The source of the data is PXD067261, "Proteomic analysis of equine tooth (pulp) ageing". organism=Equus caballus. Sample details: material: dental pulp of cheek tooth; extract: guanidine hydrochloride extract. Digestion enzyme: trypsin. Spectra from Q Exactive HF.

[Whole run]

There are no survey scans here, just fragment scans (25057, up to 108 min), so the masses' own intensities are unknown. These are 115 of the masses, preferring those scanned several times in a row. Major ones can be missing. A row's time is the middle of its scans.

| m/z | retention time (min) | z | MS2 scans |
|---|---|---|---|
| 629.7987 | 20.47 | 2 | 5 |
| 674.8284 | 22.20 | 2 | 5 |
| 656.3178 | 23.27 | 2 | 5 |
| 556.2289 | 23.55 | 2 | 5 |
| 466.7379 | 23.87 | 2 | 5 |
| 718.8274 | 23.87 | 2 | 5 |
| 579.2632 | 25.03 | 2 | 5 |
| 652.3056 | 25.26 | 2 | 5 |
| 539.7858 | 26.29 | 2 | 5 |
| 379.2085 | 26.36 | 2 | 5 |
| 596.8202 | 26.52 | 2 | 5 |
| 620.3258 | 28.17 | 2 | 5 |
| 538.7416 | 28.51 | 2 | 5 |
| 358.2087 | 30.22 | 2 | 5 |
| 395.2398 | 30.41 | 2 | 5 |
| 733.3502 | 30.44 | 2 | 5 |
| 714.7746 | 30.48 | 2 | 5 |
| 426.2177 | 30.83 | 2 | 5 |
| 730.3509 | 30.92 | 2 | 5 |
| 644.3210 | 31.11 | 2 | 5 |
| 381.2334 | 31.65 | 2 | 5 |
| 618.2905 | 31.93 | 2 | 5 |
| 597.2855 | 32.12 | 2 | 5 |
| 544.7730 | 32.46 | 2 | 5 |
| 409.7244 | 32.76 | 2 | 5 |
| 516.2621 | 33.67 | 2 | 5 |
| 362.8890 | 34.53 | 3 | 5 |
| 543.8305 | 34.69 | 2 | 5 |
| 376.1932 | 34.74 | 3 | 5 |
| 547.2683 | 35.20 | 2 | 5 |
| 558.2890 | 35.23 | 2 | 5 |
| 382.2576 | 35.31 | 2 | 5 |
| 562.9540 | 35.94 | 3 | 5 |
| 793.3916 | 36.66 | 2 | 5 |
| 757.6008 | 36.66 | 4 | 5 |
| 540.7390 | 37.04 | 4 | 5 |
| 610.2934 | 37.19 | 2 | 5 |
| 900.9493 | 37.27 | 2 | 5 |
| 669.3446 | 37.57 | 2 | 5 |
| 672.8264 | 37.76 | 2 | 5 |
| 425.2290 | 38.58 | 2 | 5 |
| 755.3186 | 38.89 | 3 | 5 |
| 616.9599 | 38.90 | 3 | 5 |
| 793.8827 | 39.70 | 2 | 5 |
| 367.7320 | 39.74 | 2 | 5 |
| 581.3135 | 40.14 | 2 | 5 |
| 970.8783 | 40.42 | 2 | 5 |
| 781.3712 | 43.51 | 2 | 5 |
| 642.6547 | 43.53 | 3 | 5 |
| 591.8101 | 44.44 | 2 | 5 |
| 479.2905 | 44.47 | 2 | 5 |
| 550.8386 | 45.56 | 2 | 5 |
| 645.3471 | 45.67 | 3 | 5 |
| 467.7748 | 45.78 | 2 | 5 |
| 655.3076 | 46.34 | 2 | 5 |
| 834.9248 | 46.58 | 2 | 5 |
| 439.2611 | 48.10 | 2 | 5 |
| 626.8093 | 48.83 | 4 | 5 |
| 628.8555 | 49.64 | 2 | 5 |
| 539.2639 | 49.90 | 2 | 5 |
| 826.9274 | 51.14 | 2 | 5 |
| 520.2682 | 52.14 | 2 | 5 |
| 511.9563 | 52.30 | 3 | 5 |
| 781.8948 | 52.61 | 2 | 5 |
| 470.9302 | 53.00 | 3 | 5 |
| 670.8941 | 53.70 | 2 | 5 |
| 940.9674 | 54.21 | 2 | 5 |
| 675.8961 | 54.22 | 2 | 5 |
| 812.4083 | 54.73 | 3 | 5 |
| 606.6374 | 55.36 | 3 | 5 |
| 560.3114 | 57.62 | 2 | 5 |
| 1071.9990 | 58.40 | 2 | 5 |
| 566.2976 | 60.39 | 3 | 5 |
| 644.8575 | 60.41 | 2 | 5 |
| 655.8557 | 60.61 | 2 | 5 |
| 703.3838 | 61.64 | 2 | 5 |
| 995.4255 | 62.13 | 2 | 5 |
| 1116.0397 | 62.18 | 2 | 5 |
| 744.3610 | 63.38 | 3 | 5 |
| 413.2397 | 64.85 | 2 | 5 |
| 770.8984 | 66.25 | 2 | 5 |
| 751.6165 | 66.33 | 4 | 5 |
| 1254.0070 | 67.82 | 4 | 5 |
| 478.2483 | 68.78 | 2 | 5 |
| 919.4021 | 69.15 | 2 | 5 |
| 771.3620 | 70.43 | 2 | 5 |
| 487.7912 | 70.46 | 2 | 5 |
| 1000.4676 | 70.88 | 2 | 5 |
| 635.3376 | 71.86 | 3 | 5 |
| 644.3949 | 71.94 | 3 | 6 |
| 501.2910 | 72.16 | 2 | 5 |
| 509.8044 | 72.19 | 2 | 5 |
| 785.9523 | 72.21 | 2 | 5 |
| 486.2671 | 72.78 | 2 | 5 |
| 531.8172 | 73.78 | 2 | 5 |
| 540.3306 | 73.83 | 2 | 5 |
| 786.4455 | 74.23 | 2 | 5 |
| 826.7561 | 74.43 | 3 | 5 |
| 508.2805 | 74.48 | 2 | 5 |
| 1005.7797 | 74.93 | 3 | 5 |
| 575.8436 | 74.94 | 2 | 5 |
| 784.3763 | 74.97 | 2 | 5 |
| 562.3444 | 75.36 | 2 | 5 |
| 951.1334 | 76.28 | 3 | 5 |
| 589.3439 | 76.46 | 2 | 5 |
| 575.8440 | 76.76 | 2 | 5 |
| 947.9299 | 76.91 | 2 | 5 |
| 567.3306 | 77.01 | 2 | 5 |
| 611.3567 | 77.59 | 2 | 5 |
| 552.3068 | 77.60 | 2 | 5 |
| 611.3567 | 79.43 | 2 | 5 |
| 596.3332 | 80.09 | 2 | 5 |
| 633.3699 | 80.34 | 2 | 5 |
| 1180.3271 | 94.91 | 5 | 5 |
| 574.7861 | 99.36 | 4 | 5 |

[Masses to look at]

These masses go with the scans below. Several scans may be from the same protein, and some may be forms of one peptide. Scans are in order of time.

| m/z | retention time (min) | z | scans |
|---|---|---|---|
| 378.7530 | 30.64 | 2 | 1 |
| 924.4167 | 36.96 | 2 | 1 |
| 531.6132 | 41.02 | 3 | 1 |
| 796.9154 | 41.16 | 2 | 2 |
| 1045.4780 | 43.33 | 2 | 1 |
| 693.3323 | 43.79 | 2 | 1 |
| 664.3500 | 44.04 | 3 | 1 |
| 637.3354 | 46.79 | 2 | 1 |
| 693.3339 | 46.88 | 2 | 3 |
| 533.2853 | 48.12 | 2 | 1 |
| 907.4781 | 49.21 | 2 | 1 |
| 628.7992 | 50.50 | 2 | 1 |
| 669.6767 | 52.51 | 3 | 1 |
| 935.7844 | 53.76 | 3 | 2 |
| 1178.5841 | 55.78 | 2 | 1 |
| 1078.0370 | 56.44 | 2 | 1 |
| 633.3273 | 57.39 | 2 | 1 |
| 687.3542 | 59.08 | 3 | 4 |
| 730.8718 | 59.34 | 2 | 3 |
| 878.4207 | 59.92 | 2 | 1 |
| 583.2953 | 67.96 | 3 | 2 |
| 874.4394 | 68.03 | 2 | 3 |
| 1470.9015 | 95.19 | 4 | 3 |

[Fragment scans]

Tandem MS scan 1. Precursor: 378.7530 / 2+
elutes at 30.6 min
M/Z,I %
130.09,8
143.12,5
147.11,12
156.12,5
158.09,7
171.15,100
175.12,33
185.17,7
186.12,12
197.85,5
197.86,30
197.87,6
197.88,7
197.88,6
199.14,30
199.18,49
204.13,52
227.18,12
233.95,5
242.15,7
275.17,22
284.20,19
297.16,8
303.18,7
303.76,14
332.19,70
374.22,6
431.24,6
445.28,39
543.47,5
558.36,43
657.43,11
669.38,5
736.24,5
Best match: VVIIGAGK (90%)
Peak assignments: 171.15 is a2+, 332.19 is y4+, 204.13 is y2+, 199.18 is II-CO internal, 558.36 is y6+, 445.28 is y5+, 199.14 is b2+, 275.17 is y3+, 284.20 is IIG internal, 147.11 is y1+, 227.18 is II internal, 186.12 is y2-H2O+, 657.43 is y7+, 130.09 is y1-NH3+, 242.15 is IGA internal

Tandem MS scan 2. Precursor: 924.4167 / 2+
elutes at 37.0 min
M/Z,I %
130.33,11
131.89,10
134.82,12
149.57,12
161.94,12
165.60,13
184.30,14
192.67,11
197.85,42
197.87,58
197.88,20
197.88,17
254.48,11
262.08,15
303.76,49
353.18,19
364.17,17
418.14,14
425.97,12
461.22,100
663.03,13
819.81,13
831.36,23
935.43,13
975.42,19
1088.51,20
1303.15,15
Best match: TC(cam)EQLQLGSPSGEPC(cam)GK (90%)
Protein: Integrin alpha-4 (ITGA4, A0A9L0S500)
Peak assignments: 461.22 is y4+, 831.36 is y8+, 1088.51 is y11+, 975.42 is y10+, 364.17 is y3+, 262.08 is b2+, 418.14 is C(cam)EQ internal

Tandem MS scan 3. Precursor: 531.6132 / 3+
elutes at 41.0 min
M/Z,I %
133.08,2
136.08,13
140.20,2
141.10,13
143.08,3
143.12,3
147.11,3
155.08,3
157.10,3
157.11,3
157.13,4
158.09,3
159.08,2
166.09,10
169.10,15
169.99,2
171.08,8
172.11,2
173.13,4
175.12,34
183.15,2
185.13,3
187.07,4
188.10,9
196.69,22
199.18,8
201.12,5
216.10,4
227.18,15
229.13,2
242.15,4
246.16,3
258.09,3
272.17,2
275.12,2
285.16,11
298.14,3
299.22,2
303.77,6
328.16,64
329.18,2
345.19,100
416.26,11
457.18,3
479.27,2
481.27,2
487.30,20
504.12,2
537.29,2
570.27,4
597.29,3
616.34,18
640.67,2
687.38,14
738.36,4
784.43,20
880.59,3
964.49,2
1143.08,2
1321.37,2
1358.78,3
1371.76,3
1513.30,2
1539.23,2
Best match: LAGPC(cam)APAAPAEAGLAR (99%)
Protein: Pentraxin-related protein PTX3 (PTX3, A0A9L0S9C2)
Peak assignments: 175.12 is y1+, 487.30 is y5+, 784.43 is y8+, 616.34 is y6+, 687.38 is y7+, 416.26 is y4+, 570.27 is b6+, 157.13 is a2+, 738.36 is b8+, 242.15 is b3+, 158.09 is y1-NH3+, 298.14 is PAE internal, 185.13 is b2+, 246.16 is y2+, 157.11 is y1-H2O+, 229.13 is y2-NH3+

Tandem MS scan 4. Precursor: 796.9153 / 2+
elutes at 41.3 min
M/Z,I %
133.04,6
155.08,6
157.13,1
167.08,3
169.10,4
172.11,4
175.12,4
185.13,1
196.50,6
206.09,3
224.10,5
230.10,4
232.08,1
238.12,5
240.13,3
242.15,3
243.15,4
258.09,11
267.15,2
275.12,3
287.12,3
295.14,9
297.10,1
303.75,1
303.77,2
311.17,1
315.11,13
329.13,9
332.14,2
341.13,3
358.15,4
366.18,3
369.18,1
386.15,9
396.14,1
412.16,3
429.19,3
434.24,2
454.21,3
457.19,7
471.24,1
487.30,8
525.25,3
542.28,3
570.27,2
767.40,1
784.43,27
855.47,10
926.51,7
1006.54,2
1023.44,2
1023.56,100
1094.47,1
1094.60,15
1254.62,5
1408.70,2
Same neutral mass as scan 3, in a different charge state and at about the same time. Recurring here: that scan's b2+, b3+, b6+, y1+, y5+ and y8+.
Best match: LAGPC(cam)APAAPAEAGLAR (99%)
Protein: Pentraxin-related protein PTX3 (PTX3, A0A9L0S9C2)
Peak assignments: 1023.56 is y11+, 784.43 is y8+, 1094.60 is y12+, 315.11 is GPC(cam) internal, 258.09 is PC(cam) internal, 855.47 is y9+, 386.15 is AGPC(cam) internal, 329.13 is PC(cam)A internal, 487.30 is y5+, 926.51 is y10+, 133.04 is imm C(cam), 155.08 is GP internal, 1254.62 is y13+, 230.10 is PC(cam)-CO internal, 175.12 is y1+, 169.10 is AP internal, 240.13 is APA internal, 542.28 is a6+, 242.15 is b3+, 1408.70 is y15+, 570.27 is b6+, 1006.54 is y11-NH3+, 185.13 is b2+, 369.18 is APAE internal, 157.13 is a2+, 311.17 is APAA internal, 232.08 is C(cam)A internal, 767.40 is y8-NH3+

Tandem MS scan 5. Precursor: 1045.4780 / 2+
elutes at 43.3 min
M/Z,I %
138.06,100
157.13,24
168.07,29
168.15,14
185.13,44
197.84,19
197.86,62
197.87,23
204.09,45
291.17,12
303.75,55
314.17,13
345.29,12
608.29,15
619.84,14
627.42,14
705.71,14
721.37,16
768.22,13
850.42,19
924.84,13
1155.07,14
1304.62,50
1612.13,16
Best match: AIEDEGGNPDEIEITSEGSK (90%)
Protein: Scaffold attachment factor B (SAFB, F6ZF77)
Peak assignments: 1304.62 is y12+, 185.13 is b2+, 157.13 is a2+, 850.42 is y8+, 721.37 is y7+, 608.29 is y6+, 314.17 is b3+, 291.17 is y3+

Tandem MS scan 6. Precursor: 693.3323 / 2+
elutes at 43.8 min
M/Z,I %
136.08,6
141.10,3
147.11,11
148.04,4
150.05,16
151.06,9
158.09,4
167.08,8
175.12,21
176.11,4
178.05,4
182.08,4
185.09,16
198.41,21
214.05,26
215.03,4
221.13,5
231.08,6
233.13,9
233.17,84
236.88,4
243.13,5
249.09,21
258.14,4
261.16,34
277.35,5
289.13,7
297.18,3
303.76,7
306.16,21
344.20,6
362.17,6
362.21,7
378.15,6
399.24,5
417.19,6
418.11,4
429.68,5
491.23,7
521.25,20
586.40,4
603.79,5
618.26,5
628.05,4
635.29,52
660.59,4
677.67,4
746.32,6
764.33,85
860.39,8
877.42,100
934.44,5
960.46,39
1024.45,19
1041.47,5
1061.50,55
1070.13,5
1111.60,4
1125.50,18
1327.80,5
Best match: LFTM(ox)LENSQMR (99%)
Protein: Pentraxin-related protein PTX3 (PTX3, A0A9L0S9C2)
Peak assignments: 877.42 is y7+, 764.33 is y6+, 233.17 is a2+, 1061.50 is y9-CH4SO+, 635.29 is y5+, 960.46 is y8-CH4SO+, 261.16 is b2+, 175.12 is y1+, 249.09 is TM(ox) internal, 306.16 is y2+, 521.25 is y4+, 1024.45 is y8+, 1125.50 is y9+, 860.39 is y7-NH3+, 362.21 is b3+, 491.23 is b4-H2O+, 289.13 is y2-NH3+, 231.08 is TM(ox)-H2O internal, 362.17 is TM(ox)L internal, 746.32 is y6-H2O+, 417.19 is y3-NH3+, 344.20 is b3-H2O+, 618.26 is y5-NH3+, 934.44 is b8-H2O+, 243.13 is LE internal, 158.09 is y1-NH3+

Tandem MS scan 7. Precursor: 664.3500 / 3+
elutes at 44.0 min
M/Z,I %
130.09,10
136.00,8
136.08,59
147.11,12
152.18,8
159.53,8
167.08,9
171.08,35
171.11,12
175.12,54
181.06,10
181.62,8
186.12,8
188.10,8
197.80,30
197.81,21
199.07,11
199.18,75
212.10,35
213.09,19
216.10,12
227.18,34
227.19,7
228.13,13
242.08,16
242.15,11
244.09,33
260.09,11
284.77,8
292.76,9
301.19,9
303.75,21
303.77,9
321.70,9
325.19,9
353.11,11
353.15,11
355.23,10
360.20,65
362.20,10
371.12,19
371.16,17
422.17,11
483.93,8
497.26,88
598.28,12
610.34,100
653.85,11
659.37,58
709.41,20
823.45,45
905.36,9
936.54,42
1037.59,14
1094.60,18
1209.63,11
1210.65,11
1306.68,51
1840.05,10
Best match: LLQDSGAPDGTLNVIHGQR (99%)
Protein: Methylmalonate-semialdehyde/malonate-semialdehyde dehydrogenase [acylating], mitochondrial (ALDH6A1, A0A3Q2KSA1)
Peak assignments: 610.34 is y5+, 497.26 is y4+, 199.18 is a2+, 360.20 is y3+, 175.12 is y1+, 1306.68 is y12+, 823.45 is y7+, 936.54 is y8+, 227.18 is b2+, 244.09 is QD internal, 709.41 is y6+, 213.09 is PD internal, 1094.60 is y10+, 371.16 is PDGT internal, 242.08 is DSG-H2O internal, 1037.59 is y9+, 228.13 is LN internal, 598.28 is PDGTLN internal, 216.10 is SGA internal, 1209.63 is y11+, 260.09 is DSG internal, 653.85 is y12++, 242.15 is LQ internal, 355.23 is b3+

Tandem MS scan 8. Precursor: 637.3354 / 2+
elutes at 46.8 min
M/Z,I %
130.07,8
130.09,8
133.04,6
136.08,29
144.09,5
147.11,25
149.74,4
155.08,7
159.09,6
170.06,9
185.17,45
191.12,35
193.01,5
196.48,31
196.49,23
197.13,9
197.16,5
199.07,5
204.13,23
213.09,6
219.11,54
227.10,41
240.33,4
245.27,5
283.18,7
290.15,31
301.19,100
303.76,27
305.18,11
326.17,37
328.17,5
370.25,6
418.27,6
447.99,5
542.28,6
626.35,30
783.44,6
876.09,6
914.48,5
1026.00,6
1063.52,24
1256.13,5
Best match: FAAAMGVPEVPGK (99%)
Protein: Isoaspartyl peptidase/L-asparaginase (LOC100146450, A0A9L0SR30)
Peak assignments: 301.19 is y3+, 219.11 is b2+, 227.10 is PE internal, 326.17 is VPE internal, 191.12 is a2+, 290.15 is b3+, 626.35 is y6+, 147.11 is y1+, 204.13 is y2+, 197.13 is VP internal, 130.09 is y1-NH3+, 283.18 is y3-H2O+, 155.08 is PG internal

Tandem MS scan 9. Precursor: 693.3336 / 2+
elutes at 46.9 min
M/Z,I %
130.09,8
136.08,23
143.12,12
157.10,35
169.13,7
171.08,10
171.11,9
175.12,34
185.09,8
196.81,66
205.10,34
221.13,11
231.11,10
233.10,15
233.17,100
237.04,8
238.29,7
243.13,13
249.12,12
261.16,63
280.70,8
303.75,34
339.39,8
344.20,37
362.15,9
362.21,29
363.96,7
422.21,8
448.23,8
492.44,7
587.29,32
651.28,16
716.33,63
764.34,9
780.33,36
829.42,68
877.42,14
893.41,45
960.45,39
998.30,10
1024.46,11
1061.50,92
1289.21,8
Same precursor as scan 6, but 3 min later. A modification may sit on another residue here, which would move the fragments between the two sites. Shared peaks include scan 6's b2+, b3+, y1+ and y8+.
Best match: LFTMLENSQM(ox)R (99%)
Protein: Pentraxin-related protein PTX3 (PTX3, A0A9L0S9C2)
Peak assignments: 233.17 is a2+, 1061.50 is y9-CH4SO+, 829.42 is y7-CH4SO+, 261.16 is b2+, 716.33 is y6-CH4SO+, 893.41 is y7+, 960.45 is y8-CH4SO+, 344.20 is b3-H2O+, 780.33 is y6+, 175.12 is y1+, 587.29 is y5-CH4SO+, 362.21 is b3+, 651.28 is y5+, 1024.46 is y8+

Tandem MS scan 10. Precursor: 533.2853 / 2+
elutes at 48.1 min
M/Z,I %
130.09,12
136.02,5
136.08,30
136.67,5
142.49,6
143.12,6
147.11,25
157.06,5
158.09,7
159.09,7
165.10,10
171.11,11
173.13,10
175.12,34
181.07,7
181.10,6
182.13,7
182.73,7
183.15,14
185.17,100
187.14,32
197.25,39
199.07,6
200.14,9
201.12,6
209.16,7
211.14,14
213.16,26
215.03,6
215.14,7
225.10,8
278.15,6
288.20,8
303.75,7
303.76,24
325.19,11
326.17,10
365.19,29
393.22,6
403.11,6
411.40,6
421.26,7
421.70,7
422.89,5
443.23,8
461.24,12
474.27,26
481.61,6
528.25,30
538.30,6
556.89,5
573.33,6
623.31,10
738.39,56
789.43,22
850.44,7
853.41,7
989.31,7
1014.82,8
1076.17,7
Best match: LVDPLYSMK (99%)
Protein: Glucosamine-6-phosphate isomerase (GNPDA2, A0A3Q2HTN4)
Peak assignments: 185.17 is a2+, 738.39 is y6+, 528.25 is y4+, 136.08 is imm Y, 365.19 is y3+, 213.16 is b2+, 147.11 is y1+, 461.24 is PLYS internal, 130.09 is y1-NH3+, 326.17 is DPL internal, 853.41 is y7+, 278.15 is y2+

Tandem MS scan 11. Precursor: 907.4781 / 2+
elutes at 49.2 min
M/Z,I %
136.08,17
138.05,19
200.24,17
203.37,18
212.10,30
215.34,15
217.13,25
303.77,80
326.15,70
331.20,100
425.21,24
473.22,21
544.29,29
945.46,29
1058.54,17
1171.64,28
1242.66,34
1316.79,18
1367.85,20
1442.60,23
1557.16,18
Best match: FPNNVALIAQTGEQPSK (90%)
Protein: Protein 4.2 (EPB42, F6ZDW1)
Peak assignments: 331.20 is y3+, 326.15 is PNN internal, 1242.66 is y12+, 945.46 is y9+, 1171.64 is y11+, 217.13 is a2+, 425.21 is PNNV internal, 473.22 is b4+, 1058.54 is y10+

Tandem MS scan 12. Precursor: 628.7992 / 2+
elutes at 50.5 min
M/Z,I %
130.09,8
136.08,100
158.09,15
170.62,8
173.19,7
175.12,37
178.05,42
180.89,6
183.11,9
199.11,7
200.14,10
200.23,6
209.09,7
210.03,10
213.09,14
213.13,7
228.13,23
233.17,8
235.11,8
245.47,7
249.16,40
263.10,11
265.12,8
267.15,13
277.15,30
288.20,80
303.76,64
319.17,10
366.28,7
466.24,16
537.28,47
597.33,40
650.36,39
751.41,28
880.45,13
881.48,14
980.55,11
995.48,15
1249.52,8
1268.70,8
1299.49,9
Best match: GGFDETLAFSGR (99%)
Protein: Pentraxin-related protein PTX3 (PTX3, A0A9L0S9C2)
Peak assignments: 537.28 is y5+, 650.36 is y6+, 175.12 is y1+, 751.41 is y7+, 466.24 is y4+, 158.09 is y1-NH3+, 995.48 is y9+, 880.45 is y8+, 319.17 is y3+

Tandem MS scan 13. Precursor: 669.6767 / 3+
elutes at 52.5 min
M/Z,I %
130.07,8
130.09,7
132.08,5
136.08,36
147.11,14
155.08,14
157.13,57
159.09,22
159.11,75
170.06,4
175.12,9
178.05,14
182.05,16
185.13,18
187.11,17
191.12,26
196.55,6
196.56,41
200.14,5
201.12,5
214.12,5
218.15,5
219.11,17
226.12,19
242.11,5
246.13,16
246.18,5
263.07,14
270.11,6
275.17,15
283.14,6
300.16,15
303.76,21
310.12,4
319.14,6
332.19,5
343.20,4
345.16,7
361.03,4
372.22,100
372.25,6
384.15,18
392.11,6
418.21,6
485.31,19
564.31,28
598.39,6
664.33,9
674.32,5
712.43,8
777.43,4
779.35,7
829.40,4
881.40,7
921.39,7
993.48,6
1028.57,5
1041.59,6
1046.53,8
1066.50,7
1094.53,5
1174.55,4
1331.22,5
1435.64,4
Best match: ALDM(ox)EDFKTEVNILPGAK (99%)
Protein: Inter-alpha-trypsin inhibitor heavy chain 2 (ITIH2, F7DAF6)
Peak assignments: 372.22 is y4+, 157.13 is a2+, 485.31 is y5+, 226.12 is PGA internal, 185.13 is b2+, 275.17 is y3+, 300.16 is b3+, 147.11 is y1+, 712.43 is y7+, 130.09 is y1-NH3+, 392.11 is DM(ox)E internal, 598.39 is y6+, 1041.59 is y10+, 200.14 is y2-H2O+, 201.12 is y2-NH3+, 218.15 is y2+

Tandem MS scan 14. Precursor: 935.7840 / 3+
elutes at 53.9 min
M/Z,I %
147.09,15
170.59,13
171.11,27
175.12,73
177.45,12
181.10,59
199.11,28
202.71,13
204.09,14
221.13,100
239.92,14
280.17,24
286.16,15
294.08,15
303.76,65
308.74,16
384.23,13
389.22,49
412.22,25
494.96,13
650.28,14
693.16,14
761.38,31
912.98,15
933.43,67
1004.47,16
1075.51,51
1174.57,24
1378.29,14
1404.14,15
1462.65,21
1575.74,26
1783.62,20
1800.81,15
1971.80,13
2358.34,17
Best match: TFPTVNPSTGEVIC(cam)QVAAGDKEDVDR (90%)
Protein: Aldehyde dehydrogenase, mitochondrial (ALDH2, P12762)
Peak assignments: 221.13 is a2+, 175.12 is y1+, 933.43 is y8+, 181.10 is PT-H2O internal, 1075.51 is y10+, 389.22 is y3+, 761.38 is y6+, 199.11 is PT internal, 171.11 is VA internal, 1575.74 is y14+, 412.22 is PTVN internal, 1174.57 is y11+, 1462.65 is y13+, 1004.47 is y9+

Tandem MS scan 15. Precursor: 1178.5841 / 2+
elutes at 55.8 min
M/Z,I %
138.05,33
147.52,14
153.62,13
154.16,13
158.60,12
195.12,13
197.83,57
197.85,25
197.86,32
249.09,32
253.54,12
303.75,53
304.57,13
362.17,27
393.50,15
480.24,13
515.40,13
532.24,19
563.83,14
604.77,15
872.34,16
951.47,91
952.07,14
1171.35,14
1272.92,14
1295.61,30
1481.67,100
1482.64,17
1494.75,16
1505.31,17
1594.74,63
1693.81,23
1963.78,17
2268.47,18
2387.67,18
Best match: M(ox)TISTLVLGEGATDGEISTTSTR (90%)
Protein: Protein AMBP (AMBP, A0A5F5PEG5)
Peak assignments: 1481.67 is y15+, 951.47 is y9+, 1594.74 is y16+, 249.09 is b2+, 1295.61 is y13+, 362.17 is b3+, 1693.81 is y17+, 532.24 is b5-H2O+

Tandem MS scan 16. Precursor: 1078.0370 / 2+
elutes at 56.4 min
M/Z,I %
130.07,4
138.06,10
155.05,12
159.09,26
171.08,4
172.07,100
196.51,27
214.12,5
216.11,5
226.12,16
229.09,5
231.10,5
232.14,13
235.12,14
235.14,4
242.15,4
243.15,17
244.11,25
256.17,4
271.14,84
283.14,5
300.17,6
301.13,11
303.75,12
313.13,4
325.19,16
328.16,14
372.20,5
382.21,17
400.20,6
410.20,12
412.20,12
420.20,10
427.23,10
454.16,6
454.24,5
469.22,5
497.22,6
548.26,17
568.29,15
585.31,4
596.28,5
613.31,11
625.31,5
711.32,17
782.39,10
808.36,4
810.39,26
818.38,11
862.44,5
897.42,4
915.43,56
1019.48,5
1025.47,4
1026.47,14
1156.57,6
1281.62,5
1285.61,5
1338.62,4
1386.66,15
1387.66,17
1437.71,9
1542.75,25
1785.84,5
Best match: GNVVGWGVTEIQPHGGAQYVS (99%)
Protein: Pentraxin-related protein PTX3 (PTX3, A0A9L0S9C2)
Peak assignments: 172.07 is b2+, 271.14 is b3+, 915.43 is y9+, 159.09 is imm W, 1542.75 is y15+, 244.11 is GW internal, 243.15 is a3+, 1387.66 is y13+ iso1, 548.26 is PHGGAQ internal, 226.12 is QP internal, 1386.66 is y13+, 1026.47 is y10-NH3+, 235.12 is PH internal, 155.05 is b2-NH3+, 410.20 is b5-NH3+, 301.13 is GWG internal, 818.38 is y8+, 613.31 is b6+, 420.20 is QPHG internal, 427.23 is b5+, 400.20 is VGWG internal, 1156.57 is y11+, 1285.61 is y12+, 596.28 is b6-NH3+, 1785.84 is y17+, 231.10 is TE internal, 214.12 is NV internal, 216.11 is GW-CO internal, 1025.47 is y10-H2O+, 897.42 is y9-H2O+, 256.17 is VVG internal, 585.31 is a6+, 242.15 is IQ internal

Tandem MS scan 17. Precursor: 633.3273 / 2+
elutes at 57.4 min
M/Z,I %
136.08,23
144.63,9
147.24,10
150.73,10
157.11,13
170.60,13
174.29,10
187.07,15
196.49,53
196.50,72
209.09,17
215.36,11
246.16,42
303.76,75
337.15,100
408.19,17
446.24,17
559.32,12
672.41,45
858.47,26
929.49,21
Best match: (pyro)-QPQAGELLAEAR (99%)
Protein: Galactokinase 1 (GALK1, F7DHW2)
Peak assignments: 337.15 is b3+, 672.41 is y6+, 246.16 is y2+, 858.47 is y8+, 209.09 is b2+, 446.24 is y4+, 408.19 is b4+, 187.07 is GE internal, 157.11 is y1-H2O+, 559.32 is y5+

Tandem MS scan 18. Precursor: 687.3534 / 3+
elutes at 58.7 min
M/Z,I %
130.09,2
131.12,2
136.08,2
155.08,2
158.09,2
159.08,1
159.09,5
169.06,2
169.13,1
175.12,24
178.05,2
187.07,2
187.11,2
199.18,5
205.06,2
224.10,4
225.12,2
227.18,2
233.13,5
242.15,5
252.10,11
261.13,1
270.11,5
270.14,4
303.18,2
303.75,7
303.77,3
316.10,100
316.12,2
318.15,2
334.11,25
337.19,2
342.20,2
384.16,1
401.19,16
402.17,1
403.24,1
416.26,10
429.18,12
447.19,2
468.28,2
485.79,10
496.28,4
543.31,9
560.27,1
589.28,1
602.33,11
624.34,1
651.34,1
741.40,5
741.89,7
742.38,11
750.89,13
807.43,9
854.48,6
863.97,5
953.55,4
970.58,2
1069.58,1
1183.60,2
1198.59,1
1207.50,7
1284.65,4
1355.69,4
Best match: EGM(ox)LLQATDDVLRGELQR (99%)
Protein: Pentraxin-related protein PTX3 (PTX3, A0A9L0S9C2)
Peak assignments: 316.10 is b3-H2O+, 334.11 is b3+, 175.12 is y1+, 750.89 is y13++, 429.18 is b4-H2O+, 602.33 is y5+, 742.38 is y13-NH3++, 416.26 is y3+, 485.79 is y8++, 807.43 is y14++, 543.31 is y9++, 741.89 is y13-H2O++, 854.48 is y7-NH3+, 270.11 is b3-CH4SO+, 242.15 is LQ internal, 741.40 is y6-NH3+, 863.97 is y15++, 233.13 is M(ox)L-CO internal, 199.18 is LL-CO internal, 496.28 is b5-CH4SO+, 953.55 is y8-NH3+, 1355.69 is y12-NH3+, 1284.65 is y11-NH3+, 227.18 is LL internal, 187.07 is b2+, 303.18 is y2+, 318.15 is GM(ox)L internal, 447.19 is b4+, 169.06 is b2-H2O+, 205.06 is GM(ox) internal, 158.09 is y1-NH3+, 970.58 is y8+, 1183.60 is y10-NH3+, 651.34 is y11++, 261.13 is M(ox)L internal, 159.08 is a2+, 560.27 is b5+

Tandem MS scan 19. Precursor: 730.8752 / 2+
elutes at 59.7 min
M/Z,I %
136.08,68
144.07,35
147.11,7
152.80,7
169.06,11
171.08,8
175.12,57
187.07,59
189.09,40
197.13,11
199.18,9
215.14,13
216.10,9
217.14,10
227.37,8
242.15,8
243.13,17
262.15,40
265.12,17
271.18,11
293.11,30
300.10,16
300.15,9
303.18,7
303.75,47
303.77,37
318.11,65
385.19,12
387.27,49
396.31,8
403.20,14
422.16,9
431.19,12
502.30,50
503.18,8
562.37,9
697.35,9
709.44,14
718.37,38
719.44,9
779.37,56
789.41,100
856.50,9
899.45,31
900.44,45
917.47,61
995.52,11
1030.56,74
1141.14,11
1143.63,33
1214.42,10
Best match: EGMLLQATDDVLR (99%)
Protein: Pentraxin-related protein PTX3 (PTX3, A0A9L0S9C2)
Peak assignments: 789.41 is y7+, 1030.56 is y9+, 318.11 is b3+, 917.47 is y8+, 187.07 is b2+, 175.12 is y1+, 502.30 is y4+, 387.27 is y3+, 900.44 is y8-NH3+, 718.37 is y6+, 1143.63 is y10+, 899.45 is y8-H2O+, 300.10 is b3-H2O+, 403.20 is a4+, 431.19 is b4+, 169.06 is b2-H2O+, 271.18 is y2-NH3+, 242.15 is LQ internal

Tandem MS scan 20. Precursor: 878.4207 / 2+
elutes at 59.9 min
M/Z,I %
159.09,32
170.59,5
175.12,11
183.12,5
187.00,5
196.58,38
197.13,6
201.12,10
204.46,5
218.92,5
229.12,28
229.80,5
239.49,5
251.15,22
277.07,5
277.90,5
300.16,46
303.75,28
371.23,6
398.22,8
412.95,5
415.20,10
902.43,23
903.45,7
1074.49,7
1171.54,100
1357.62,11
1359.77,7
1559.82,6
Best match: LDAVWPGDTSYTQFR (99%)
Protein: Protein 4.2 (EPB42, F6ZDW1)
Peak assignments: 1171.54 is y10+, 300.16 is b3+, 159.09 is imm W, 229.12 is b2+, 902.43 is y7+, 1357.62 is y11+, 175.12 is y1+, 201.12 is a2+, 1074.49 is y9+

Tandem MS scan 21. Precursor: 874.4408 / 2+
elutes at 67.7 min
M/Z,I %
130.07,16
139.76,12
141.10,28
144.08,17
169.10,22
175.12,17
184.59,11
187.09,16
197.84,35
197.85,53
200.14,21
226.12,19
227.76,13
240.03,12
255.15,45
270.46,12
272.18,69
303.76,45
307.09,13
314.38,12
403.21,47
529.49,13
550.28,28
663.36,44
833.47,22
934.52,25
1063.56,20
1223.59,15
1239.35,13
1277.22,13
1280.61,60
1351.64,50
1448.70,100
Best match: WLPAGC(cam)ETAVLFPMR (99%)
Protein: Pentraxin-related protein PTX3 (PTX3, A0A9L0S9C2)
Peak assignments: 1448.70 is y13+, 272.18 is a2+, 1280.61 is y11+, 1351.64 is y12+, 403.21 is y3+, 663.36 is y5+, 550.28 is y4+, 141.10 is PA-CO internal, 934.52 is y8+, 169.10 is PA internal, 833.47 is y7+, 1063.56 is y9+, 226.12 is PAG internal, 175.12 is y1+, 1223.59 is y10+

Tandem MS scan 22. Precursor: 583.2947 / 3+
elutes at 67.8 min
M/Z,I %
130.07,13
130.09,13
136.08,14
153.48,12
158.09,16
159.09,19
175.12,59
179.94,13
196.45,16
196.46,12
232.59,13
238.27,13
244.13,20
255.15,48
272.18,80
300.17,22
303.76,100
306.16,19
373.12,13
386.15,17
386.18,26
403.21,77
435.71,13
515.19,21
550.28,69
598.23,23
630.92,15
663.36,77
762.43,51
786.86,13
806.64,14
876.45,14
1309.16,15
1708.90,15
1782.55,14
Same neutral mass as scan 21, in a different charge state and at about the same time. Shared peaks include scan 21's y1+, y3+, y4+ and y5+.
Best match: WLPAGC(cam)ETAVLFPMR (99%)
Protein: Pentraxin-related protein PTX3 (PTX3, A0A9L0S9C2)
Peak assignments: 272.18 is a2+, 403.21 is y3+, 663.36 is y5+, 550.28 is y4+, 175.12 is y1+, 762.43 is y6+, 386.18 is y3-NH3+, 300.17 is b2+, 515.19 is PAGC(cam)E internal, 306.16 is y2+, 159.09 is imm W, 386.15 is PAGC(cam) internal, 158.09 is y1-NH3+

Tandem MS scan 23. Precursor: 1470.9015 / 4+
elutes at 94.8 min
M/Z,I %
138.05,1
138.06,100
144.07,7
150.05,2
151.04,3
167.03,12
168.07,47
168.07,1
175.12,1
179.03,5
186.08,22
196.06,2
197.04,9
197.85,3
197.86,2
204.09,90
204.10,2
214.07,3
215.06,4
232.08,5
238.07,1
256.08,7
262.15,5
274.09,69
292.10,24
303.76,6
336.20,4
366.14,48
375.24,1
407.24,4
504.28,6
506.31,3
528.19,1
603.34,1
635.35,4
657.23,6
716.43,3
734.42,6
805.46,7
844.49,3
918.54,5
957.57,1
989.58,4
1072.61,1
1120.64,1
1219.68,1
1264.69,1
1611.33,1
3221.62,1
Best match: unknown

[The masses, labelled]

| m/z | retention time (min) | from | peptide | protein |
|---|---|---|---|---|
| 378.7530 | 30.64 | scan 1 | VVIIGAGK | - |
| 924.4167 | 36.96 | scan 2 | TC(cam)EQLQLGSPSGEPC(cam)GK | ITGA4 |
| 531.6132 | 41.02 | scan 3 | LAGPC(cam)APAAPAEAGLAR | PTX3 |
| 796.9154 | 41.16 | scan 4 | LAGPC(cam)APAAPAEAGLAR | PTX3 |
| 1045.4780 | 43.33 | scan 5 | AIEDEGGNPDEIEITSEGSK | SAFB |
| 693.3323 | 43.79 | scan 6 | LFTM(ox)LENSQMR | PTX3 |
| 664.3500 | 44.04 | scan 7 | LLQDSGAPDGTLNVIHGQR | ALDH6A1 |
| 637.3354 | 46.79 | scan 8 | FAAAMGVPEVPGK | Isoaspartyl peptidase/L-asparaginase (A0A9L0SR30) |
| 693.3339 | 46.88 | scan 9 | LFTMLENSQM(ox)R | PTX3 |
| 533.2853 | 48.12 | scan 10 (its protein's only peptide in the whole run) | LVDPLYSMK | GNPDA2 (rests on one peptide) |
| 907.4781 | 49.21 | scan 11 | FPNNVALIAQTGEQPSK | EPB42 |
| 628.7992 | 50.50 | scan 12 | GGFDETLAFSGR | PTX3 |
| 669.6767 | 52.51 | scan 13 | ALDM(ox)EDFKTEVNILPGAK | ITIH2 |
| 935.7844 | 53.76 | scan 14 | TFPTVNPSTGEVIC(cam)QVAAGDKEDVDR | ALDH2 |
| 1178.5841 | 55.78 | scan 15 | M(ox)TISTLVLGEGATDGEISTTSTR | AMBP |
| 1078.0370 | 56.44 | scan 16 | GNVVGWGVTEIQPHGGAQYVS | PTX3 |
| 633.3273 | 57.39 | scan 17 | (pyro)-QPQAGELLAEAR | GALK1 |
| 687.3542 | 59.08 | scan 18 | EGM(ox)LLQATDDVLRGELQR | PTX3 |
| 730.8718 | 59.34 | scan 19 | EGMLLQATDDVLR | PTX3 |
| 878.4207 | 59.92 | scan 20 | LDAVWPGDTSYTQFR | EPB42 |
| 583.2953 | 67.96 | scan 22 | WLPAGC(cam)ETAVLFPMR | PTX3 |
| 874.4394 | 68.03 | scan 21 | WLPAGC(cam)ETAVLFPMR | PTX3 |
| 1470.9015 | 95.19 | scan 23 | not assigned | - |

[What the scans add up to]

- Scans 3, 4, 6, 9, 12, 16, 18, 19, 21 and 22: 7 peptides of Pentraxin-related protein PTX3 (PTX3, A0A9L0S9C2). These scans cover residues 59-87, 99-115, 160-174, 307-318 and 347-367 of its 367 residues.
- Scans 11 and 20: 2 peptides of Protein 4.2 (EPB42, F6ZDW1). These scans cover residues 59-75 and 651-665 of its 721 residues.